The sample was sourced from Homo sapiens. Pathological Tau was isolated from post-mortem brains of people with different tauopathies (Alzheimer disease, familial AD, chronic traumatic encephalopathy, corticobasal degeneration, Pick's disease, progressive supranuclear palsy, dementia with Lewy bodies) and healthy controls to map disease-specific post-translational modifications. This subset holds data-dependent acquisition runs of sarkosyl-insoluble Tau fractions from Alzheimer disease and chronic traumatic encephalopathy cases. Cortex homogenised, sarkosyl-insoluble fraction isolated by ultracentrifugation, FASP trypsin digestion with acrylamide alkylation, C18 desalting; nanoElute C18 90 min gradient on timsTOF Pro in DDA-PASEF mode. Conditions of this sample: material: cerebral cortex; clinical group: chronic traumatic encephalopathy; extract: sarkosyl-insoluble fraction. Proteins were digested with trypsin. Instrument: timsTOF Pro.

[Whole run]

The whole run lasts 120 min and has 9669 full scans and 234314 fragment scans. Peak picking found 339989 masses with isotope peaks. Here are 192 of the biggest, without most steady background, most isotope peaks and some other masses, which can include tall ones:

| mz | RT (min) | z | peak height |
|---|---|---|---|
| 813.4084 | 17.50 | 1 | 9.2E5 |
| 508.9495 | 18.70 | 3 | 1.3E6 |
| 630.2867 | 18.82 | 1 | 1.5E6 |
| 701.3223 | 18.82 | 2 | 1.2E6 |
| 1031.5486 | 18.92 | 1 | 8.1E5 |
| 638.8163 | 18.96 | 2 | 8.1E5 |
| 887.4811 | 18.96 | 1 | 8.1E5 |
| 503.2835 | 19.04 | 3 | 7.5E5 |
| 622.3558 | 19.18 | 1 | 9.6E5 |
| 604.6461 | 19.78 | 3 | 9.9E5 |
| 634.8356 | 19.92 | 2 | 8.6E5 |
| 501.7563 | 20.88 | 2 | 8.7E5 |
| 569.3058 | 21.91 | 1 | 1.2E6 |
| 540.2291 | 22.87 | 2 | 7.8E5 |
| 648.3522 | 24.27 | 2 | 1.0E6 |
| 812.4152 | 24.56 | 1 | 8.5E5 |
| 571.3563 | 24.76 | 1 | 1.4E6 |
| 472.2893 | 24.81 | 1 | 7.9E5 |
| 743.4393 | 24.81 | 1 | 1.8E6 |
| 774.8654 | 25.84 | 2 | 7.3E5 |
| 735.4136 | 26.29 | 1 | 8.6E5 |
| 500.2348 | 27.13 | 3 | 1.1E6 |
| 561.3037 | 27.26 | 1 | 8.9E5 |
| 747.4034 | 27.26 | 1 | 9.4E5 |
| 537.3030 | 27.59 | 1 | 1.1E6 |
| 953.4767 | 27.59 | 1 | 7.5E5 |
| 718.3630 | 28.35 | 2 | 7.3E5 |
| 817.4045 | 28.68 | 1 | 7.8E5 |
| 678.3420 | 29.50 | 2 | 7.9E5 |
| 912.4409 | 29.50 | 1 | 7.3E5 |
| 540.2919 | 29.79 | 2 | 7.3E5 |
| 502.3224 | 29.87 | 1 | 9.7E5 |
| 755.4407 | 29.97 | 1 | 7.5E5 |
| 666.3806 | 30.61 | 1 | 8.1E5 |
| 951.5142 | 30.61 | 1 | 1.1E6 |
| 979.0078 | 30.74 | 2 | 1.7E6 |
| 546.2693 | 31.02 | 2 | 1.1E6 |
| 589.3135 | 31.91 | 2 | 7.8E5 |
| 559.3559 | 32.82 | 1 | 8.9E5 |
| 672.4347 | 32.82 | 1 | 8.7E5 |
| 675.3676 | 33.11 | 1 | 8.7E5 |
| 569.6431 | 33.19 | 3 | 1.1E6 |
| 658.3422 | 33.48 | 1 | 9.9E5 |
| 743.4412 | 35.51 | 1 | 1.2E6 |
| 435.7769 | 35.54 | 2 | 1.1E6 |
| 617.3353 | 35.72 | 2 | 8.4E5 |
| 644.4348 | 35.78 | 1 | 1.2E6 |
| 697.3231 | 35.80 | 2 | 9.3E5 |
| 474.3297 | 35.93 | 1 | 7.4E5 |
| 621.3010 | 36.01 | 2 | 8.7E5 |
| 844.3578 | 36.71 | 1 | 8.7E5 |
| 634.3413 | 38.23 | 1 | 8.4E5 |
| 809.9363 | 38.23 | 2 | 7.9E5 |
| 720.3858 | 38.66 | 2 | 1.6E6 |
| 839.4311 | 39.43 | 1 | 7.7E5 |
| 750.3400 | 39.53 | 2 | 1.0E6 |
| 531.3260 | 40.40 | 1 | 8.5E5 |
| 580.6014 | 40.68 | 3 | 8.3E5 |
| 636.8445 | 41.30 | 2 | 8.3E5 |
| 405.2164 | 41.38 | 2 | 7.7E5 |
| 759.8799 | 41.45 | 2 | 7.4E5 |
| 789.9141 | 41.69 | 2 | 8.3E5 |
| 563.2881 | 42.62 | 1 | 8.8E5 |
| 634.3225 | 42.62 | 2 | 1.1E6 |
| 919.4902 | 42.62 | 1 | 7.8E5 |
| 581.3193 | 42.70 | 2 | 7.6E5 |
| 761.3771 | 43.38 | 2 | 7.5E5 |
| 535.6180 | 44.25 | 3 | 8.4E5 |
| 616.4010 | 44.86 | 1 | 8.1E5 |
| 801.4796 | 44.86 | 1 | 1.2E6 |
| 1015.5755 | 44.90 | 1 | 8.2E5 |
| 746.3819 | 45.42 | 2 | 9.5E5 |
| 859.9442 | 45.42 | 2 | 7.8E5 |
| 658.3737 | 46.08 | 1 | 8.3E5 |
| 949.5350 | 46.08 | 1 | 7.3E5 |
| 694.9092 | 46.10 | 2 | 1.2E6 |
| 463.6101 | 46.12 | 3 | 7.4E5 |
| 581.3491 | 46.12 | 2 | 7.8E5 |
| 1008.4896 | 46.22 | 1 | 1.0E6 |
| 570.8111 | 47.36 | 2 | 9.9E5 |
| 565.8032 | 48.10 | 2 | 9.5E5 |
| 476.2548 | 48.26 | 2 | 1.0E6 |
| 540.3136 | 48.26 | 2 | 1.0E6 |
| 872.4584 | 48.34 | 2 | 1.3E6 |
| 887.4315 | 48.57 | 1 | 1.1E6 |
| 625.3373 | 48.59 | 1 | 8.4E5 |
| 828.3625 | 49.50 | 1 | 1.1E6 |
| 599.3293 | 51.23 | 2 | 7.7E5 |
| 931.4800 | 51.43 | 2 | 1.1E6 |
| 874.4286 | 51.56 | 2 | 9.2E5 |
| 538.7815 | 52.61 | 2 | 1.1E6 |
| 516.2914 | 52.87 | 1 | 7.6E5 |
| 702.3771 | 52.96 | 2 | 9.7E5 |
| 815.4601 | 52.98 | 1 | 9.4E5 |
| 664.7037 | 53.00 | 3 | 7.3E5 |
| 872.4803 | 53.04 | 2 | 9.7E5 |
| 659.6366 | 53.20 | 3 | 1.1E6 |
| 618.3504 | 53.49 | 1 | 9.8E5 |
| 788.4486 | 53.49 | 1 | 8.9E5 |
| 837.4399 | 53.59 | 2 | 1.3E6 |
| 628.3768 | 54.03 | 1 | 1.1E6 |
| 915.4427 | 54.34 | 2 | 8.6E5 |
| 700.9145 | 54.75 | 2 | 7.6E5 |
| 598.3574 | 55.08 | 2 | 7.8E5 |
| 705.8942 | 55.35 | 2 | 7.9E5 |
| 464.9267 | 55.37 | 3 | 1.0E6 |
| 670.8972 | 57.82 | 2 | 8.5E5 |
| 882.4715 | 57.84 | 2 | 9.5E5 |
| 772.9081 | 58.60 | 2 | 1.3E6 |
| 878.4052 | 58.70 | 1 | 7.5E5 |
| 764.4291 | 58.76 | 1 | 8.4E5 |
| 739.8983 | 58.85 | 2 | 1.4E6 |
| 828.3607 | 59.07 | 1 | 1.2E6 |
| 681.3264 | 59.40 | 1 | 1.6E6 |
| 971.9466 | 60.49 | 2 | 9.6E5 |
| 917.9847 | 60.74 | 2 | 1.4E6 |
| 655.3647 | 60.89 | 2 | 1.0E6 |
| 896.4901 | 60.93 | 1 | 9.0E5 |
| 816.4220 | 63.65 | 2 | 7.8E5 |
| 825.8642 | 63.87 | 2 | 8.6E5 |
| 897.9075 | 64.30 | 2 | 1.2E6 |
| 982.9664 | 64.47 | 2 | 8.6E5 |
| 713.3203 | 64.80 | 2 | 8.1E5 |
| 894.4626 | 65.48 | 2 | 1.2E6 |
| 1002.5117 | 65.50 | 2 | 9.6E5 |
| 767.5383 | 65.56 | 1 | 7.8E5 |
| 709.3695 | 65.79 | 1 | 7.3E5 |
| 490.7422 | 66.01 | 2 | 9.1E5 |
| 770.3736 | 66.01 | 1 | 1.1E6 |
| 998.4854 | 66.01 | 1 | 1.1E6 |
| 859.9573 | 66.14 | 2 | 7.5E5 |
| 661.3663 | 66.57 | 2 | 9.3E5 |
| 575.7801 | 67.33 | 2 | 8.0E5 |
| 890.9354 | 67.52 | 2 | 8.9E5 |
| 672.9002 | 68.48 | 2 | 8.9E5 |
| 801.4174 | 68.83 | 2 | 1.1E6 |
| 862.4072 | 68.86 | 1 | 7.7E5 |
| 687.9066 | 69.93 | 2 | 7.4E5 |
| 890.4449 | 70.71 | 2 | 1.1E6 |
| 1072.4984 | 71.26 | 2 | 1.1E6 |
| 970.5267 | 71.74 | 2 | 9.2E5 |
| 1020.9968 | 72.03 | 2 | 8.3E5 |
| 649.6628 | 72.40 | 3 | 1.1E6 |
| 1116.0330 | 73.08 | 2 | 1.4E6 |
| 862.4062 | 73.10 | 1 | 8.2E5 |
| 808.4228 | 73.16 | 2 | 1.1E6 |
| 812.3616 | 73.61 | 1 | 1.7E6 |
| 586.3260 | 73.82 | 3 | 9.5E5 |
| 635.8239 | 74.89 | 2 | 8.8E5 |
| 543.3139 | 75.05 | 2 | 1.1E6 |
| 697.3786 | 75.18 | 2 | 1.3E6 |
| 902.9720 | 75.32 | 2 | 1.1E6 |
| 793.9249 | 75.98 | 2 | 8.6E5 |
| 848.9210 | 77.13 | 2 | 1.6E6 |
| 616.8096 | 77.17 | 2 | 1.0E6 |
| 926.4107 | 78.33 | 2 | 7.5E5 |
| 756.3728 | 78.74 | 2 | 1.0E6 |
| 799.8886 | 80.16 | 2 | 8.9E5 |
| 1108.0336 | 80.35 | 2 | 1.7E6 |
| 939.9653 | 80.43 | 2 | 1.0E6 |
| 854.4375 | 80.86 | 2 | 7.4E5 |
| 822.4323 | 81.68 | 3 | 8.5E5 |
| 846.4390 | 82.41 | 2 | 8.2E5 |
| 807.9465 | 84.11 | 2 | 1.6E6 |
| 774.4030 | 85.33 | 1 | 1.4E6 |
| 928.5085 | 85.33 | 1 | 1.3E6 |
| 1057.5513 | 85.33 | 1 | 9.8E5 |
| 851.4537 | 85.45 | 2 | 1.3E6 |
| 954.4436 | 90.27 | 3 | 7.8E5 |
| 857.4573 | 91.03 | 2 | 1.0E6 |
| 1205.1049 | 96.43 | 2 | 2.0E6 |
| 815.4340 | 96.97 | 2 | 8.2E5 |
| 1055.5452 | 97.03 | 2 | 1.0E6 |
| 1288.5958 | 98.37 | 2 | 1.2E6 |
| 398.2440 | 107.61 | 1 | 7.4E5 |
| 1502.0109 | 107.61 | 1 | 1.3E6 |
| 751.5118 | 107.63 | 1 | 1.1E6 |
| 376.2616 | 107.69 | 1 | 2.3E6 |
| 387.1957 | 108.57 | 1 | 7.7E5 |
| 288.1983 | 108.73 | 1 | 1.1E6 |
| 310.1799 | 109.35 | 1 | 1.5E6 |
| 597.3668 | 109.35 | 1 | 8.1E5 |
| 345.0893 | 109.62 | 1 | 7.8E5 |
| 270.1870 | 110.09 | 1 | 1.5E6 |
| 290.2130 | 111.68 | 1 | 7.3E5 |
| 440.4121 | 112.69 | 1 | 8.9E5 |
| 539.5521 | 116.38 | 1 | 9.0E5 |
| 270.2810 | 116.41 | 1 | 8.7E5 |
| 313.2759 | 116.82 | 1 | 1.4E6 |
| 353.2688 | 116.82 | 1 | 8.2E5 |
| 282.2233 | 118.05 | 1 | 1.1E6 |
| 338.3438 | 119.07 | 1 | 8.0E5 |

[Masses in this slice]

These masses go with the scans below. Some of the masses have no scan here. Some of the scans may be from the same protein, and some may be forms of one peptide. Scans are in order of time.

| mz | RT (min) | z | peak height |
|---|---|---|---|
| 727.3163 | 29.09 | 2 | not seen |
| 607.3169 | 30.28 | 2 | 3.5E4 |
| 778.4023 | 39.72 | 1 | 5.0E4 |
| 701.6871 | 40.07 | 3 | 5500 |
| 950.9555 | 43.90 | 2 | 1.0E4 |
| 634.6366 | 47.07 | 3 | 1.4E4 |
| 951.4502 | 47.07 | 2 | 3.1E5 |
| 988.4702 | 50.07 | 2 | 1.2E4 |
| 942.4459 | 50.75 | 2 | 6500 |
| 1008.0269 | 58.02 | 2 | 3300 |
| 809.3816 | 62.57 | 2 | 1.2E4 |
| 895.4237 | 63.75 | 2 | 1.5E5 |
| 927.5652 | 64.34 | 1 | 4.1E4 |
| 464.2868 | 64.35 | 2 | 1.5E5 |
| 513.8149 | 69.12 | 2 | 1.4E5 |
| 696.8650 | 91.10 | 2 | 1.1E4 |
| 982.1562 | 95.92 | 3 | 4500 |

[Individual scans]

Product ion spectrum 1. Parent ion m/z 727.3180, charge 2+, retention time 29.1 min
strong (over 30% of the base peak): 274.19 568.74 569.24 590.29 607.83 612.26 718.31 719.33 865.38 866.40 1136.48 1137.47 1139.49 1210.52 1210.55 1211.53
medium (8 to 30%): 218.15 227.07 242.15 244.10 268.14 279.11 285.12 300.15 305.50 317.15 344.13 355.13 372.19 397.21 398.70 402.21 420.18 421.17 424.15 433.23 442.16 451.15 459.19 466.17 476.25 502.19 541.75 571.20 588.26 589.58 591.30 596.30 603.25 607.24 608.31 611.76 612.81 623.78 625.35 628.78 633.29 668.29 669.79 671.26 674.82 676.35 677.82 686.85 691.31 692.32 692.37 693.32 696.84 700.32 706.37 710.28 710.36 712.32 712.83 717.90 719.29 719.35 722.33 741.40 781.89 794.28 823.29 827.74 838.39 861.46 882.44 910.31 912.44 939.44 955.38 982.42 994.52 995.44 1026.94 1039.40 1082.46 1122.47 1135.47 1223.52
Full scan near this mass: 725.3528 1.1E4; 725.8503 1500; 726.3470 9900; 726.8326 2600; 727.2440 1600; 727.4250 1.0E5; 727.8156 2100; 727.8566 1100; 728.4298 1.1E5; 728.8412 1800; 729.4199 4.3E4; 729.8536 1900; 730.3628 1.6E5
Peaks accounted for: y2 +VR 274.19; y4 +SD 476.25; y5 +N 590.29; y6 +E 719.33; y7 +F 866.40; y8 +E 995.44; y9 +S 1082.46; y9(2+) 541.75; y10 +G 1139.49; y11 +A 1210.52; y12(2+) +Q 669.79; b5 459.19; y3-17 372.19; y10-17 1122.47; b2-17 227.07; b4-17 355.13; b5-17 442.16; b6-17 571.20; precursor-18(2+) 718.31; internal GSEF 421.17; y11 13C 1211.53
Call: DQAGSEFENSDVR [99%]
Source protein: Heat shock 70 kDa protein 12A (HSPA12A, O43301)

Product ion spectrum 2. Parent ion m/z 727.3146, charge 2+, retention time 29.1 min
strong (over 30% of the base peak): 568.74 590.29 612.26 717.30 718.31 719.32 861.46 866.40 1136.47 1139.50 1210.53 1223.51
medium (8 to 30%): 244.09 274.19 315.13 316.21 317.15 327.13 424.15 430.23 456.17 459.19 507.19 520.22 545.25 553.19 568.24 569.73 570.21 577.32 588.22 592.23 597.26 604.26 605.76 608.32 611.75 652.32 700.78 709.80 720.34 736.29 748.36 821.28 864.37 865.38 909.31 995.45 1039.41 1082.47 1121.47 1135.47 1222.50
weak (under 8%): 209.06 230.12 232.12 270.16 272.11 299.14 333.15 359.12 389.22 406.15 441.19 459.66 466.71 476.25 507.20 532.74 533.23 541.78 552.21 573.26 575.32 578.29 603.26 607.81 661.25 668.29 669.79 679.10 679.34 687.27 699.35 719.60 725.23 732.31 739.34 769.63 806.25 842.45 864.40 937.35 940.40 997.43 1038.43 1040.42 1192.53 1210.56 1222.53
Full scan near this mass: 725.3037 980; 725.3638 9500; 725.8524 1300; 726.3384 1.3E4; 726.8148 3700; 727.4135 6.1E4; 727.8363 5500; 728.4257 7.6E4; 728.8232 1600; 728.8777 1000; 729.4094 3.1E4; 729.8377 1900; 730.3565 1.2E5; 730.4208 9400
The same precursor as scan 1 and at about the same time. The peaks in common include that scan's y5, y6, y7, y8, y9, y10, y11 and y12(2+).
Peaks accounted for: y2 +VR 274.19; y3 +D 389.22; y4 +S 476.25; y5 +N 590.29; y6 +E 719.32; y7 +F 866.40; y8 +E 995.45; y9 +S 1082.47; y10 +G 1139.50; y11 +A 1210.53; y11(2+) 605.76; y12(2+) +Q 669.79; b2 +DQ 244.09; b3 +A 315.13; b5 +GS 459.19; b6 +E 588.22; y5-17 573.26; y9-18(2+) 532.74; y9-17(2+) 533.23; y10-18 1121.47; y11-18 1192.53; y11-17(2+) 597.26; b6-18 570.21; precursor-18(2+) 718.31
Call: DQAGSEFENSDVR [99%]
Source protein: Heat shock 70 kDa protein 12A (HSPA12A, O43301)

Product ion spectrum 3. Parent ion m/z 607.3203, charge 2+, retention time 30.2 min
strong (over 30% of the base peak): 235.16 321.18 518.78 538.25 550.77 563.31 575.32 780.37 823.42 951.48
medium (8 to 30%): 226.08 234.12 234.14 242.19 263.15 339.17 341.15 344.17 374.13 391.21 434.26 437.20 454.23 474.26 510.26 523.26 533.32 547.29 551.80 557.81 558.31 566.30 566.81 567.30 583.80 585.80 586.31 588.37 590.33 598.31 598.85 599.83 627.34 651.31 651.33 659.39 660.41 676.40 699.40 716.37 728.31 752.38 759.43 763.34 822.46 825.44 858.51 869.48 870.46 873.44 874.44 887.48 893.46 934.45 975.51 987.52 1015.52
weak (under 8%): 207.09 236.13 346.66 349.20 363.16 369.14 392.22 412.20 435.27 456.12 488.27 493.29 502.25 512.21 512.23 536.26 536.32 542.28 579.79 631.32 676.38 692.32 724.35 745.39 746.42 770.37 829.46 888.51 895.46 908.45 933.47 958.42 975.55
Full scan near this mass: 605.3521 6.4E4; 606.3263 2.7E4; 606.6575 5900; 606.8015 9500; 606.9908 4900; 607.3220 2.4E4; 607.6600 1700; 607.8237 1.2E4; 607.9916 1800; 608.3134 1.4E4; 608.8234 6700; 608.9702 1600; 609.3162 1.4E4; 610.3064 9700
Peaks accounted for: none
Call: unknown

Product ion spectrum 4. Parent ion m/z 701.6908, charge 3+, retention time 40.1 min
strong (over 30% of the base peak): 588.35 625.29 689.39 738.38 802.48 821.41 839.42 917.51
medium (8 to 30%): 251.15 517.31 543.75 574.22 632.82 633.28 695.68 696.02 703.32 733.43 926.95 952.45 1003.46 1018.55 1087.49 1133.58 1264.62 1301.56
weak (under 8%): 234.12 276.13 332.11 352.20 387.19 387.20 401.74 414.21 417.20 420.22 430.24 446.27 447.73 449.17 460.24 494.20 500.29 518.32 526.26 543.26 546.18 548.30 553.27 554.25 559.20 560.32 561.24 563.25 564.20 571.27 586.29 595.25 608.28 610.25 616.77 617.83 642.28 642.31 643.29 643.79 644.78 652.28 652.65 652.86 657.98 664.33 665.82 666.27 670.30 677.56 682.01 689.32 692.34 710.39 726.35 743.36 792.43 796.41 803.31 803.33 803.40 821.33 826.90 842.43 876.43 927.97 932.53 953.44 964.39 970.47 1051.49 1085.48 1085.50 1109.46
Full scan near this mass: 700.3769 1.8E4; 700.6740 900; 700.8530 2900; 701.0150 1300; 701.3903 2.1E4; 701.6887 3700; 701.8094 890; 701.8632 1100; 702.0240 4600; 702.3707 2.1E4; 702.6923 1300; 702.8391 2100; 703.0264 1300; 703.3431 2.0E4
Peaks accounted for: y4 446.27; y5 +A 517.31; y6 +A 588.35; y7 +T 689.39; y8 +L 802.48; y8(2+) 401.74; y9 +D 917.51; y10 +T 1018.55; y11 +D 1133.58; y12 +M 1264.62; y12(2+) 632.82; y17(2+) 876.43; y18(2+) +T 926.95; b2 +LH 251.15; b3 +T 352.20; b6 +TGD 625.29; b7 +L 738.38; b8 +T 839.42; b8(2+) 420.22; b9 +M 970.47; b10 +D 1085.50; b10(2+) 543.26; b12 +TD 1301.56; y5-17 500.29; b8-18 821.41; b9-18 952.45; b12-18(2+) 642.28; a7 710.39; precursor-18(3+) 695.68; precursor-17(3+) 696.02; internal DTD 332.11; internal TGDL 387.19; internal TMDT 449.17
Call: LHTTGDLTMDTDLTAANGKK [99%]
Source protein: Heat shock 70 kDa protein 12A (HSPA12A, O43301)

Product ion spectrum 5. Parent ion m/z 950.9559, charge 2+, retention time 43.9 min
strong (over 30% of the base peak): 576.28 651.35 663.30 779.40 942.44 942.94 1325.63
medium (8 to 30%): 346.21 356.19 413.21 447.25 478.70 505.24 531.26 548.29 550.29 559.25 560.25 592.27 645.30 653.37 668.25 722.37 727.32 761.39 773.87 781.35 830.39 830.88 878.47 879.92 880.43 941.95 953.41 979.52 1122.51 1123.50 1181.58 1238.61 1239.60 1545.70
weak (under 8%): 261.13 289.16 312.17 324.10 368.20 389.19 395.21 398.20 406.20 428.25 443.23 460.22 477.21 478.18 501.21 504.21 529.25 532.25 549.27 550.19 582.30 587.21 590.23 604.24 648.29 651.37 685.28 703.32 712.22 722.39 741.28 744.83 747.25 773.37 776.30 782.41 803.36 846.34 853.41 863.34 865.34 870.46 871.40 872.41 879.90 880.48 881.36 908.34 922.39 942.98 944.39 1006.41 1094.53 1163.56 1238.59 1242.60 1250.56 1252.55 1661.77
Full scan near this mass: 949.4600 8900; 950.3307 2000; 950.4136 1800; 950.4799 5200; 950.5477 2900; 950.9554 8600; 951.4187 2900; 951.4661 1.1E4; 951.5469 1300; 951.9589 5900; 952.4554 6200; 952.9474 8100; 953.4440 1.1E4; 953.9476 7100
Peaks accounted for: y3 +QAK 346.21; y4 +T 447.25; y6 +GF 651.35; y7 +A 722.39; y8 +G 779.40; y9 +V 878.47; y10 +T 979.52; y11 +D 1094.53; y12 +S 1181.58; y13 +G 1238.61; y14 +S 1325.63; y16 +GY 1545.70; y16(2+) 773.37; y17(2+) +N 830.39; y18(2+) +V 879.92; b4 356.19; b5 +G 413.21; b6 +Y 576.28; b7 +S 663.30; b10 +GSD 922.39; b12 +TV 1122.51; b14 +GA 1250.56; y8-18 761.39; y12-18 1163.56; y12-18(2+) 582.30; y18-17(2+) 871.40; b5-18 395.21; b6-17 559.25; b7-18 645.30; b8-17 703.32; b11-17 1006.41; a6 548.29; precursor-18(2+) 941.95; precursor-17(2+) 942.44; y16(2+) 13C 773.87; y18(2+) 13C 880.43; precursor-17(2+) 13C 942.94
Call: AAVNGYSGSDTVGAGFTQAK [99%]
Source protein: Heat shock 70 kDa protein 12A (HSPA12A, O43301)

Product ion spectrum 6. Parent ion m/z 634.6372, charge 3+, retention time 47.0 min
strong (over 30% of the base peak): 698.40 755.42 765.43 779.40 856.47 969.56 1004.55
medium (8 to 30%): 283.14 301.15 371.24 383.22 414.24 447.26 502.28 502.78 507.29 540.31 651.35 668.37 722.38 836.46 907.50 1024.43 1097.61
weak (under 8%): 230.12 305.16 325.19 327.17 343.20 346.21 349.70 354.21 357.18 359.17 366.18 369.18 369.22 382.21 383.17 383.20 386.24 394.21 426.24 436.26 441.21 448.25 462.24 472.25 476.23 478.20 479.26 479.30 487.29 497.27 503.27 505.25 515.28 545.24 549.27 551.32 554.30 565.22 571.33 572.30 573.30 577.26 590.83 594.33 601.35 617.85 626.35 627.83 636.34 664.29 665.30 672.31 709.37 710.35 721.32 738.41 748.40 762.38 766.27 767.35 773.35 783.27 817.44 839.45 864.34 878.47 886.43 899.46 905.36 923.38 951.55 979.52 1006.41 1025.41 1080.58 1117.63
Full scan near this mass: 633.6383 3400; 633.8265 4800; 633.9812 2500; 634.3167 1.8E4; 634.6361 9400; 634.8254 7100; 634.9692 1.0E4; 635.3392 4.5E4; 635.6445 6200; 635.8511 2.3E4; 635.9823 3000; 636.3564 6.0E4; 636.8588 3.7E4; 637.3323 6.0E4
Against scan 5, the neutral mass is about 0.99 Da heavier. Shared peaks include scan 5's y3, y4, y6, y7, y8, y9, y10 and y16(2+). Shifted by that mass: that scan's b4 to 357.18, b6 to 577.26, b7 to 664.29, b10 to 923.38.
Peaks accounted for: y3 +QAK 346.21; y4 +T 447.26; y5 +F 594.33; y6 +G 651.35; y7 +A 722.38; y8 +G 779.40; y9 +V 878.47; y10 +T 979.52; y16(2+) 773.35; b4 357.18; b6 +GY 577.26; b7 +S 664.29; b8 +G 721.32; b10 +SD 923.38; b11 +T 1024.43; y8-17 762.38; b10-18 905.36; b11-18 1006.41
Call: AAVN(deam)GYSGSDTVGAGFTQAK [95%]
Source protein: Heat shock 70 kDa protein 12A (HSPA12A, O43301)

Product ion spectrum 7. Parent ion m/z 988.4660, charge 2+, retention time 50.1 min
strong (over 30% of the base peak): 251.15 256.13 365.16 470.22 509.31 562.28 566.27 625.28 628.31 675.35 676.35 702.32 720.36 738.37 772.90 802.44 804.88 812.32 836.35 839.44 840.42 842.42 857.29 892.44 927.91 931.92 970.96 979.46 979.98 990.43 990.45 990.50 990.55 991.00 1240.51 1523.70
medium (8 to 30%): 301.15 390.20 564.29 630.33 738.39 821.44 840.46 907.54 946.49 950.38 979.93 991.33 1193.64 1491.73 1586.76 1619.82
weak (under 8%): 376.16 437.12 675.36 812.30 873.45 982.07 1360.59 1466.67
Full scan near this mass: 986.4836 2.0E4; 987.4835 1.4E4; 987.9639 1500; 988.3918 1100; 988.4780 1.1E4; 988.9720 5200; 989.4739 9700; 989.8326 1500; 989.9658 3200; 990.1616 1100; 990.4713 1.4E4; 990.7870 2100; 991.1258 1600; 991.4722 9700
Peaks accounted for: y4 390.20; y6 +TA 562.28; y7 +L 675.36; y14 1466.67; y15 +G 1523.70; y18(2+) +HTT 931.92; b2 +LH 251.15; b6 625.28; b7 +L 738.37; b8 +T 839.44; b15 1586.76; y3-18 301.15; y9-18 873.45; b7-18 720.36; precursor-18(2+) 979.46
Call: LHTTGDLTMDTDLTAAN(deam)GK [40%]
Source protein: Heat shock 70 kDa protein 12A (HSPA12A, O43301), if the peptide is right

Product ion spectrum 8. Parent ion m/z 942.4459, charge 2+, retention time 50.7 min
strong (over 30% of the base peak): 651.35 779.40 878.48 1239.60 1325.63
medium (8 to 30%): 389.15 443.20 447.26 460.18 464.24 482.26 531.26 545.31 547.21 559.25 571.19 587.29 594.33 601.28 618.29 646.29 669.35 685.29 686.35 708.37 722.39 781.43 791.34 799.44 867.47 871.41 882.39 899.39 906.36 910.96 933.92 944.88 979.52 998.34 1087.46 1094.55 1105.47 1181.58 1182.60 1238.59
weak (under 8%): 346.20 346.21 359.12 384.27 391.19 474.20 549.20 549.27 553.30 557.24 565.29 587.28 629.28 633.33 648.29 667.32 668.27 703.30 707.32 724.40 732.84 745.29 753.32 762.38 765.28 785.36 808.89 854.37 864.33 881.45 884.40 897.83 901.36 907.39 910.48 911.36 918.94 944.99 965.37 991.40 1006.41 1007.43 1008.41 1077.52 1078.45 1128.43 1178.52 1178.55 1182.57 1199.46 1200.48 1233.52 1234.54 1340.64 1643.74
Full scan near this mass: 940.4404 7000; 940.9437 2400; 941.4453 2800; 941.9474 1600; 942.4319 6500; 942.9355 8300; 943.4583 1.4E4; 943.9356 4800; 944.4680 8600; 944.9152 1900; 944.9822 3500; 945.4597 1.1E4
Against scan 5, the neutral mass is about 17.02 Da lighter. Recurring here: that scan's y7, y8, y9, y10, y11, y12, y13 and y14. Shifted by that mass, divided by the ion's charge: that scan's b6 to 559.25, b7 to 646.29, b14 to 1233.52, y18(2+) to 871.41.
Peaks accounted for: y3 +QAK 346.21; y4 +T 447.26; y5 +F 594.33; y6 +G 651.35; y7 +A 722.39; y8 +G 779.40; y9 +V 878.48; y10 +T 979.52; y11 +D 1094.55; y12 +S 1181.58; y13 +G 1238.59; y14 +S 1325.63; y18(2+) 871.41; b6 559.25; b7 +S 646.29; b8 +G 703.30; b11 +SDT 1006.41; b12 +V 1105.47; b14 +GA 1233.52; y6-18 633.33; y8-17 762.38; y11-17 1077.52; b8-18 685.29; b12-18 1087.46; a6 531.26; a7 618.29; precursor-17(2+) 933.92
Call: AAVN(-nh3)GYSGSDTVGAGFTQAK [70%]
Source protein: Heat shock 70 kDa protein 12A (HSPA12A, O43301), if the peptide is right

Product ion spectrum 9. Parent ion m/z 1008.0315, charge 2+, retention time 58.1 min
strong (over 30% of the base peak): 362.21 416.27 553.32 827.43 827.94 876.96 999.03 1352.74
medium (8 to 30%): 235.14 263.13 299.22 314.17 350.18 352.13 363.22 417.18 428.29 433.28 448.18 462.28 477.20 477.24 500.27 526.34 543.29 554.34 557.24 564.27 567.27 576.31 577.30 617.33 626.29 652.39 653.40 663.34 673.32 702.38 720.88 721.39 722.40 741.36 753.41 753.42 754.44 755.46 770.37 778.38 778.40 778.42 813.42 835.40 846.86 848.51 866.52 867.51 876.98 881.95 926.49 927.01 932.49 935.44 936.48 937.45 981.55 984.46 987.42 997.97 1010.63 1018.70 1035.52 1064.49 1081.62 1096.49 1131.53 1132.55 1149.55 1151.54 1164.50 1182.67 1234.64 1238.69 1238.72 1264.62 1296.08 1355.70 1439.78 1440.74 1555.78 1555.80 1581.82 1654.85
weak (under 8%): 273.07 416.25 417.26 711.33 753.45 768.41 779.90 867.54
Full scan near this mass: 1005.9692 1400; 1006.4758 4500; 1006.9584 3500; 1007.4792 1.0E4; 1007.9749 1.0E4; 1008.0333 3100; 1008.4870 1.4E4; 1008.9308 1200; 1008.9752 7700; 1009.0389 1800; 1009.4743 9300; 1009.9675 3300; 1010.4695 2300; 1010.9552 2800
Peaks accounted for: y3 +QIR 416.25; y4 +H 553.32; y5 +V 652.39; y6 +T 753.45; y7 +L 866.52; y8 +D 981.55; y11 +GTV 1238.69; y13 +GG 1352.74; y14 +S 1439.78; y16(2+) +VD 827.43; y17(2+) +V 876.96; y18(2+) +V 926.49; b2 +YV 263.13; b3 +V 362.21; b5 +VD 576.31; b6 +S 663.34; b10 935.44; b12 +VD 1149.55; y7-18 848.51; b12-18 1131.53; a2 235.14; precursor-18(2+) 999.03; internal VVD 314.17
Call: YVVVDSGGGTVDLTVHQIR [99%]
Source protein: Heat shock 70 kDa protein 12A (HSPA12A, O43301)

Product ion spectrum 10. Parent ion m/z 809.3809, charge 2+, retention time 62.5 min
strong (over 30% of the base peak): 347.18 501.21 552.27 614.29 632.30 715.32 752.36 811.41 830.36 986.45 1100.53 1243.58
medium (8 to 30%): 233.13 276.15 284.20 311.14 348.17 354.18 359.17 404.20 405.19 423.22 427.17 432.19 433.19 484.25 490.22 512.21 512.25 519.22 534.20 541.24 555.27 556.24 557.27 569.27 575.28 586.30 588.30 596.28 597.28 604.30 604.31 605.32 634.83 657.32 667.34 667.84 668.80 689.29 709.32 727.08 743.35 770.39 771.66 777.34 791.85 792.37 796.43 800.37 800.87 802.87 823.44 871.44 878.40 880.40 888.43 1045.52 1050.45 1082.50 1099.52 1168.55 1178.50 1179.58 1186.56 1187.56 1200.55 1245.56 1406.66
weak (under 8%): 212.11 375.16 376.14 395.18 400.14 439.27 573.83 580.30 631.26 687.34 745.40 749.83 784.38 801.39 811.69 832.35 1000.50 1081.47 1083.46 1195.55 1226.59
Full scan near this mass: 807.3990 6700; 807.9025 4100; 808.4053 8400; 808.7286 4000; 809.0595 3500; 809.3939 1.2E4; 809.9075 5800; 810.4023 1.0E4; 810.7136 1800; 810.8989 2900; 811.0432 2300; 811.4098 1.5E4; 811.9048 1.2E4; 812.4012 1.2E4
Peaks accounted for: y2 +EK 276.15; y3 +F 423.22; y4 +E 552.27; y5 +Y 715.32; y6 +D 830.36; y8 +GV 986.45; y9 +L 1099.52; y10 +S 1186.56; y11 +G 1243.58; y12 +Y 1406.66; y13(2+) +P 752.36; b4 375.16; b5 +G 432.19; b6 +S 519.22; b7 +L 632.30; b12 1195.55; y9-17 1082.50; y10-18 1168.55; y13-18(2+) 743.35; b6-18 501.21; b7-18 614.29; b9-18 770.39; precursor-18(2+) 800.37; precursor-17(2+) 800.87; internal PYGSLG 575.28; y10 13C 1187.56
Call: GGPYGSLGVDYEFEK [99%]
Source protein: Heat shock 70 kDa protein 12A (HSPA12A, O43301)

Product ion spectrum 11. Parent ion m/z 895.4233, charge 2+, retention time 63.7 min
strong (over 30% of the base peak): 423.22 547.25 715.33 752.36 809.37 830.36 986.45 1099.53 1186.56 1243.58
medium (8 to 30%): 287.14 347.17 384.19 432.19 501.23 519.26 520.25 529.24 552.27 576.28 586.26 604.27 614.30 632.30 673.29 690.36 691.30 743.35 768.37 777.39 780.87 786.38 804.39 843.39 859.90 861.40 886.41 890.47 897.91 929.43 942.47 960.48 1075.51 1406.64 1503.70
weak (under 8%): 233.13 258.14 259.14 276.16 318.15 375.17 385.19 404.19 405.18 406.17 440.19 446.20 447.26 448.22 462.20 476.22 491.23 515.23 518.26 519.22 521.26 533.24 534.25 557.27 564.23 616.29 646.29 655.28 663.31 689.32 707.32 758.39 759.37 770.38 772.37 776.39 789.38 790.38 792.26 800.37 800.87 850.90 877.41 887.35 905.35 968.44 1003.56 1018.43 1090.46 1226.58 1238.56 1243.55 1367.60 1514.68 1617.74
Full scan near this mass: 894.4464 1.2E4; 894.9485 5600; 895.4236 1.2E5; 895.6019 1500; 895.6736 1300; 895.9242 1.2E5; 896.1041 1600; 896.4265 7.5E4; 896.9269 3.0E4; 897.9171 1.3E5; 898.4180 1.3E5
Relative to scan 10, this peptide measures about 172.08 Da heavier. Recurring here: scan 10's y5, y6, y8, y9, y10, y11, y12 and y13(2+). Shifted by that mass: scan 10's b4 to 547.25 (b6 here), b5 to 604.27 (b7 here), b6 to 691.30 (b8 here), b7 to 804.39 (b9 here).
Peaks accounted for: y2 +EK 276.16; y3 +F 423.22; y4 +E 552.27; y5 +Y 715.33; y6 +D 830.36; y7 +V 929.43; y8 +G 986.45; y9 +L 1099.53; y10 +S 1186.56; y11 +G 1243.58; y12 +Y 1406.64; y13 +P 1503.70; y13(2+) 752.36; y14(2+) +G 780.87; y15 +G 1617.74; y15(2+) 809.37; y16(2+) +T 859.90; b4 287.14; b5 +P 384.19; b6 +Y 547.25; b7 +G 604.27; b8 +S 691.30; b9 +L 804.39; b10 +G 861.40; b11 +V 960.48; b12 +D 1075.51; b13 +Y 1238.56; b14 +E 1367.60; b15 +F 1514.68; y2-18 258.14; y4-18 534.25; y8-18 968.44; y13-18(2+) 743.35; y15-18(2+) 800.37; y16-18(2+) 850.90; b6-18 529.24; b7-18 586.26; b8-18 673.29; b9-18 786.38; b10-18 843.39; b11-18 942.47; a6 519.26; a7 576.28; a8 663.31; a9 776.39; precursor-18(2+) 886.41; internal GPY 318.15; internal GGPY 375.17; internal PYGS 405.18; internal PYGSL 518.26; y15-18(2+) 13C 800.87
Call: ATGGPYGSLGVDYEFEK [99%]
Source protein: Heat shock 70 kDa protein 12A (HSPA12A, O43301)

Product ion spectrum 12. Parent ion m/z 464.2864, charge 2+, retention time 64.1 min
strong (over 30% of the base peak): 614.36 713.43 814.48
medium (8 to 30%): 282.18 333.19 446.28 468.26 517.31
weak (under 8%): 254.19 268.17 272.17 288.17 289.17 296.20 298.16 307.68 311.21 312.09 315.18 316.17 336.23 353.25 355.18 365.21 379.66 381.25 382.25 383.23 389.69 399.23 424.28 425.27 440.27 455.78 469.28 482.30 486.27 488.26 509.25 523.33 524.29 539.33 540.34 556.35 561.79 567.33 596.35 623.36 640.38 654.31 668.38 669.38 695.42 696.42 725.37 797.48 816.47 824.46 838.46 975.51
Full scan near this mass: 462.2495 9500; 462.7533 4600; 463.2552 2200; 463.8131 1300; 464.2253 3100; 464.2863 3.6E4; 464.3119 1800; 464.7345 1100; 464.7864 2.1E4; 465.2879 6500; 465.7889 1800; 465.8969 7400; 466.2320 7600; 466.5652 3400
Peaks accounted for: y2 +WK 333.19; y3 +I 446.28; y4 +A 517.31; y5 +P 614.36; y5(2+) 307.68; y6 +V 713.43; y7 +T 814.48; b5 482.30; y2-18 315.18; y2-17 316.17; y6-17 696.42; y7-17(2+) 399.23; b3-18 296.20; precursor-17(2+) 455.78; internal VPA 268.17; internal PAI 282.18; internal VPAI 381.25; internal PAIW 468.26
Call: ITVPAIWK [90%]; LTVPAIWK [10%]
Source protein: Heat shock 70 kDa protein 12A (HSPA12A, O43301) (or a close relative)

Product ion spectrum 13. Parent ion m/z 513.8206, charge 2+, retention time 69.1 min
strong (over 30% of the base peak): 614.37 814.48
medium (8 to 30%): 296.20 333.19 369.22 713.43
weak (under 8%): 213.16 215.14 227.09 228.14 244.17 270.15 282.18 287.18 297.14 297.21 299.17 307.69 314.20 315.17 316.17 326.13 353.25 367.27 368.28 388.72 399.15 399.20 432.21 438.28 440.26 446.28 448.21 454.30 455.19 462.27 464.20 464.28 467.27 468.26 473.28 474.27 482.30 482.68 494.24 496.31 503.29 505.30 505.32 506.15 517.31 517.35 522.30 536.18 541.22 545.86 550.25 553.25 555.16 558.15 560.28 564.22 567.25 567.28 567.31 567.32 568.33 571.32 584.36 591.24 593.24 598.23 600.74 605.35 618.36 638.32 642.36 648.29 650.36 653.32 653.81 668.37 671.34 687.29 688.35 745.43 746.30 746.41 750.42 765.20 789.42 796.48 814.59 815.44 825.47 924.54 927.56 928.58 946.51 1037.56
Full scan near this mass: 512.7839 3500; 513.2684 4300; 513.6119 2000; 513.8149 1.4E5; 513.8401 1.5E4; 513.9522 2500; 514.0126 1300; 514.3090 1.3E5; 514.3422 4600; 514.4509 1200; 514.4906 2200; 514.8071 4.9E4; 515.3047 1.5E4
Compared with scan 12, the neutral mass is about 99.07 Da heavier. Recurring here: that scan's y2, y3, y4, y5, y5(2+), y6 and y7.
Peaks accounted for: y2 +WK 333.19; y3 +I 446.28; y4 +A 517.31; y5 +P 614.37; y5(2+) 307.69; y6 +V 713.43; y7 +T 814.48; y8 +I 927.56; y8(2+) 464.28; b2 +VI 213.16; b3 +T 314.20; y2-17 316.17; y7-18 796.48; b3-18 296.20; internal IT 215.14; internal PAI 282.18
Call: VITVPAIWK [90%]; VLTVPAIWK [10%]
Source protein: Heat shock 70 kDa protein 12A (HSPA12A, O43301) (or a close relative)

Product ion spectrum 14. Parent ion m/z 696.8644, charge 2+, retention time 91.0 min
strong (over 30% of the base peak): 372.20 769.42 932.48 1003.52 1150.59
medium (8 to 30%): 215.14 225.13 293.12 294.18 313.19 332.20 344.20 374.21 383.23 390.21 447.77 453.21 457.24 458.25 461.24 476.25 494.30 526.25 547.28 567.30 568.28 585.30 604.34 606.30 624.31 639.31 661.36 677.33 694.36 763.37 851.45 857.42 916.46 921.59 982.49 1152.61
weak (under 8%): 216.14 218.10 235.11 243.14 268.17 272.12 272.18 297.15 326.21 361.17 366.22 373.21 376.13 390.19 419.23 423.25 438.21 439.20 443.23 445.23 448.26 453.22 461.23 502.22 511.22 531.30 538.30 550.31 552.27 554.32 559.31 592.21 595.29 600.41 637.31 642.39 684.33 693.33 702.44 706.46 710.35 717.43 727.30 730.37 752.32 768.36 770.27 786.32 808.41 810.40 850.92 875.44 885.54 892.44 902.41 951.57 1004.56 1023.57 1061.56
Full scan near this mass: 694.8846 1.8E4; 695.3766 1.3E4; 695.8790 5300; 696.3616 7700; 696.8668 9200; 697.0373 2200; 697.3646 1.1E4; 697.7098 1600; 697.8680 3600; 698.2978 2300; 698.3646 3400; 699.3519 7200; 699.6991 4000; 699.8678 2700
Peaks accounted for: y2 +FK 294.18; y3 +Y 457.24; y4 +Q 585.30; y6 +AL 769.42; y7 +Y 932.48; y8 +A 1003.52; y9 +F 1150.59; b2 +EI 243.14; b4 +FA 461.24; b5 +Y 624.31; b7 +AL 808.41; y4-17 568.28; y9-17(2+) 567.30; b2-18 225.13; b3-18 372.20; b4-18 443.23; b5-18 606.30; b6-18 677.33; a2 215.14; internal ALQ 313.19; internal IFA 332.20; internal AYAL 419.23; internal QYF 439.20; internal YALQ 476.25
Call: EIFAYALQYFK [99%]
Source protein: Heat shock 70 kDa protein 12A (HSPA12A, O43301)

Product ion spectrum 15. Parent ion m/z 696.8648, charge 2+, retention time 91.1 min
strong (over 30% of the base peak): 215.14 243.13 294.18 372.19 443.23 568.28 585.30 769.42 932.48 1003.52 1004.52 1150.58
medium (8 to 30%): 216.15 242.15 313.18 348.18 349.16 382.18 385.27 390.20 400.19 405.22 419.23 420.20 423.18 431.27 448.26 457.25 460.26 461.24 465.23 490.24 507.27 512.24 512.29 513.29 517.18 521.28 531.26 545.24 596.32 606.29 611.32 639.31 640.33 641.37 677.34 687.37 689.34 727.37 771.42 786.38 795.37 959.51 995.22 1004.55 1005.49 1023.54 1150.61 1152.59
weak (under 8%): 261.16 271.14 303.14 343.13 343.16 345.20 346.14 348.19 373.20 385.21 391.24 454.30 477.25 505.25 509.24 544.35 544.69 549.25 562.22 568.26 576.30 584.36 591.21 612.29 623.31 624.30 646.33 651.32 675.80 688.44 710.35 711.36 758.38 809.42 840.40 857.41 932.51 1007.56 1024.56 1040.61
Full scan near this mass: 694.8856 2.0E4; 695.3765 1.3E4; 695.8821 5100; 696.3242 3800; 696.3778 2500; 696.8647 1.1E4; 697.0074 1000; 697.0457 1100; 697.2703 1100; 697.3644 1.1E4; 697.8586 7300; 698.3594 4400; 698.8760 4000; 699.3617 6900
Same precursor as scan 14 and at about the same time. Shared peaks include scan 14's b5, y2, y3, y4, y6, y7, y8 and y9.
Peaks accounted for: y2 +FK 294.18; y3 +Y 457.25; y4 +Q 585.30; y6 +AL 769.42; y6(2+) 385.21; y7 +Y 932.48; y8 +A 1003.52; y9 +F 1150.58; b2 +EI 243.13; b3 +F 390.20; b4 +A 461.24; b5 +Y 624.30; y4-17 568.28; b3-18 372.19; b4-18 443.23; b5-18 606.29; b6-18 677.34; a2 215.14; internal LQ 242.15; internal IF 261.16; internal ALQ 313.18; internal YAL 348.19; internal FAY 382.18; internal AYAL 419.23; y8 13C 1004.52
Call: EIFAYALQYFK [99%]
Source protein: Heat shock 70 kDa protein 12A (HSPA12A, O43301)

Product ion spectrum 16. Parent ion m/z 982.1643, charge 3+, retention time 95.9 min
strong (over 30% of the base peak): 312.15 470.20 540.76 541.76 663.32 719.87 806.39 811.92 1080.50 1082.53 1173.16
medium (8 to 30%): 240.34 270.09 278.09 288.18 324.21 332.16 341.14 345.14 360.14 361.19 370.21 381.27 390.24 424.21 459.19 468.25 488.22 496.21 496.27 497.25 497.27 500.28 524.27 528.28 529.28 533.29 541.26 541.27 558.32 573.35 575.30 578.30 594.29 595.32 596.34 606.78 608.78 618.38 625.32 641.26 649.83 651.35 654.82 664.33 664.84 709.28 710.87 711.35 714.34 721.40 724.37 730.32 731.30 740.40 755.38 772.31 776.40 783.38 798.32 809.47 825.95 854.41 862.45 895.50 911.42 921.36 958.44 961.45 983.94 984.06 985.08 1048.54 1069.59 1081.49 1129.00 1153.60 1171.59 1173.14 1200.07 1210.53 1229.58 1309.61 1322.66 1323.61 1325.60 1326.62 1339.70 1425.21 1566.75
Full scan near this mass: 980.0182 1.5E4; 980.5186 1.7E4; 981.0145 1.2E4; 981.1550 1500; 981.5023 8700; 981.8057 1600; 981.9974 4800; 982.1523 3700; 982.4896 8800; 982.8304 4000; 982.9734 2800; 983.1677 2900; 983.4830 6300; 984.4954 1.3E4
Peaks accounted for: y6 783.38; y7 +A 854.41; y9 +PE 1080.50; y9(2+) 540.76; y11 +LE 1322.66; b4 370.21; b6 +AS 528.28; b7 +P 625.32; b5-17 424.21; a6 500.28
Call: QAGLASPENSEQLIIALEPEAASIYC(pam)R [75%]
Source protein: Heat shock 70 kDa protein 12A (HSPA12A, O43301), if the peptide is right

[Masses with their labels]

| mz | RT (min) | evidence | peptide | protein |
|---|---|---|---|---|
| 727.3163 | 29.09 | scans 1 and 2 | DQAGSEFENSDVR | HSPA12A |
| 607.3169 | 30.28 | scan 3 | no label | - |
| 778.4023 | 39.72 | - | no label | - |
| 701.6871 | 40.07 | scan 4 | LHTTGDLTMDTDLTAANGKK | HSPA12A |
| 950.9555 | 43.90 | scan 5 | AAVNGYSGSDTVGAGFTQAK | HSPA12A |
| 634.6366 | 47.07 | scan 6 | AAVN(deam)GYSGSDTVGAGFTQAK | HSPA12A |
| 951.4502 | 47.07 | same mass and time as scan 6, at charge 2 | AAVN(deam)GYSGSDTVGAGFTQAK | HSPA12A |
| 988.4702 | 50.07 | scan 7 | LHTTGDLTMDTDLTAAN(deam)GK (only a guess) | HSPA12A, if the peptide is right |
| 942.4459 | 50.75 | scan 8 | AAVN(-nh3)GYSGSDTVGAGFTQAK (uncertain) | HSPA12A, if the peptide is right |
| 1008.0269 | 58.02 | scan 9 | YVVVDSGGGTVDLTVHQIR | HSPA12A |
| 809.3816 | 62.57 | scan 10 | GGPYGSLGVDYEFEK | HSPA12A |
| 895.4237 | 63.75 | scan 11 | ATGGPYGSLGVDYEFEK | HSPA12A |
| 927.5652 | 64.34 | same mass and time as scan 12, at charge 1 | ITVPAIWK | HSPA12A (or a close relative) |
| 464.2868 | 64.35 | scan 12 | ITVPAIWK | HSPA12A (or a close relative) |
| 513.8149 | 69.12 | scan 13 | VITVPAIWK | HSPA12A (or a close relative) |
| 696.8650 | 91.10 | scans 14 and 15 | EIFAYALQYFK | HSPA12A |
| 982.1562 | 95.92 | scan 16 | QAGLASPENSEQLIIALEPEAASIYC(pam)R (uncertain) | HSPA12A, if the peptide is right |

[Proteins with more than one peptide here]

- Scans 1, 2, 4, 5, 6, 9, 10, 11, 12, 13, 14 and 15: 9 peptides of Heat shock 70 kDa protein 12A (HSPA12A, O43301). These scans cover residues 143-162, 167-177, 186-198, 200-208, 261-280, 311-329 and 341-357 of its 675 residues. 2 of the peptides could also come from a close relative. Scans 7, 8 and 16 may belong here too.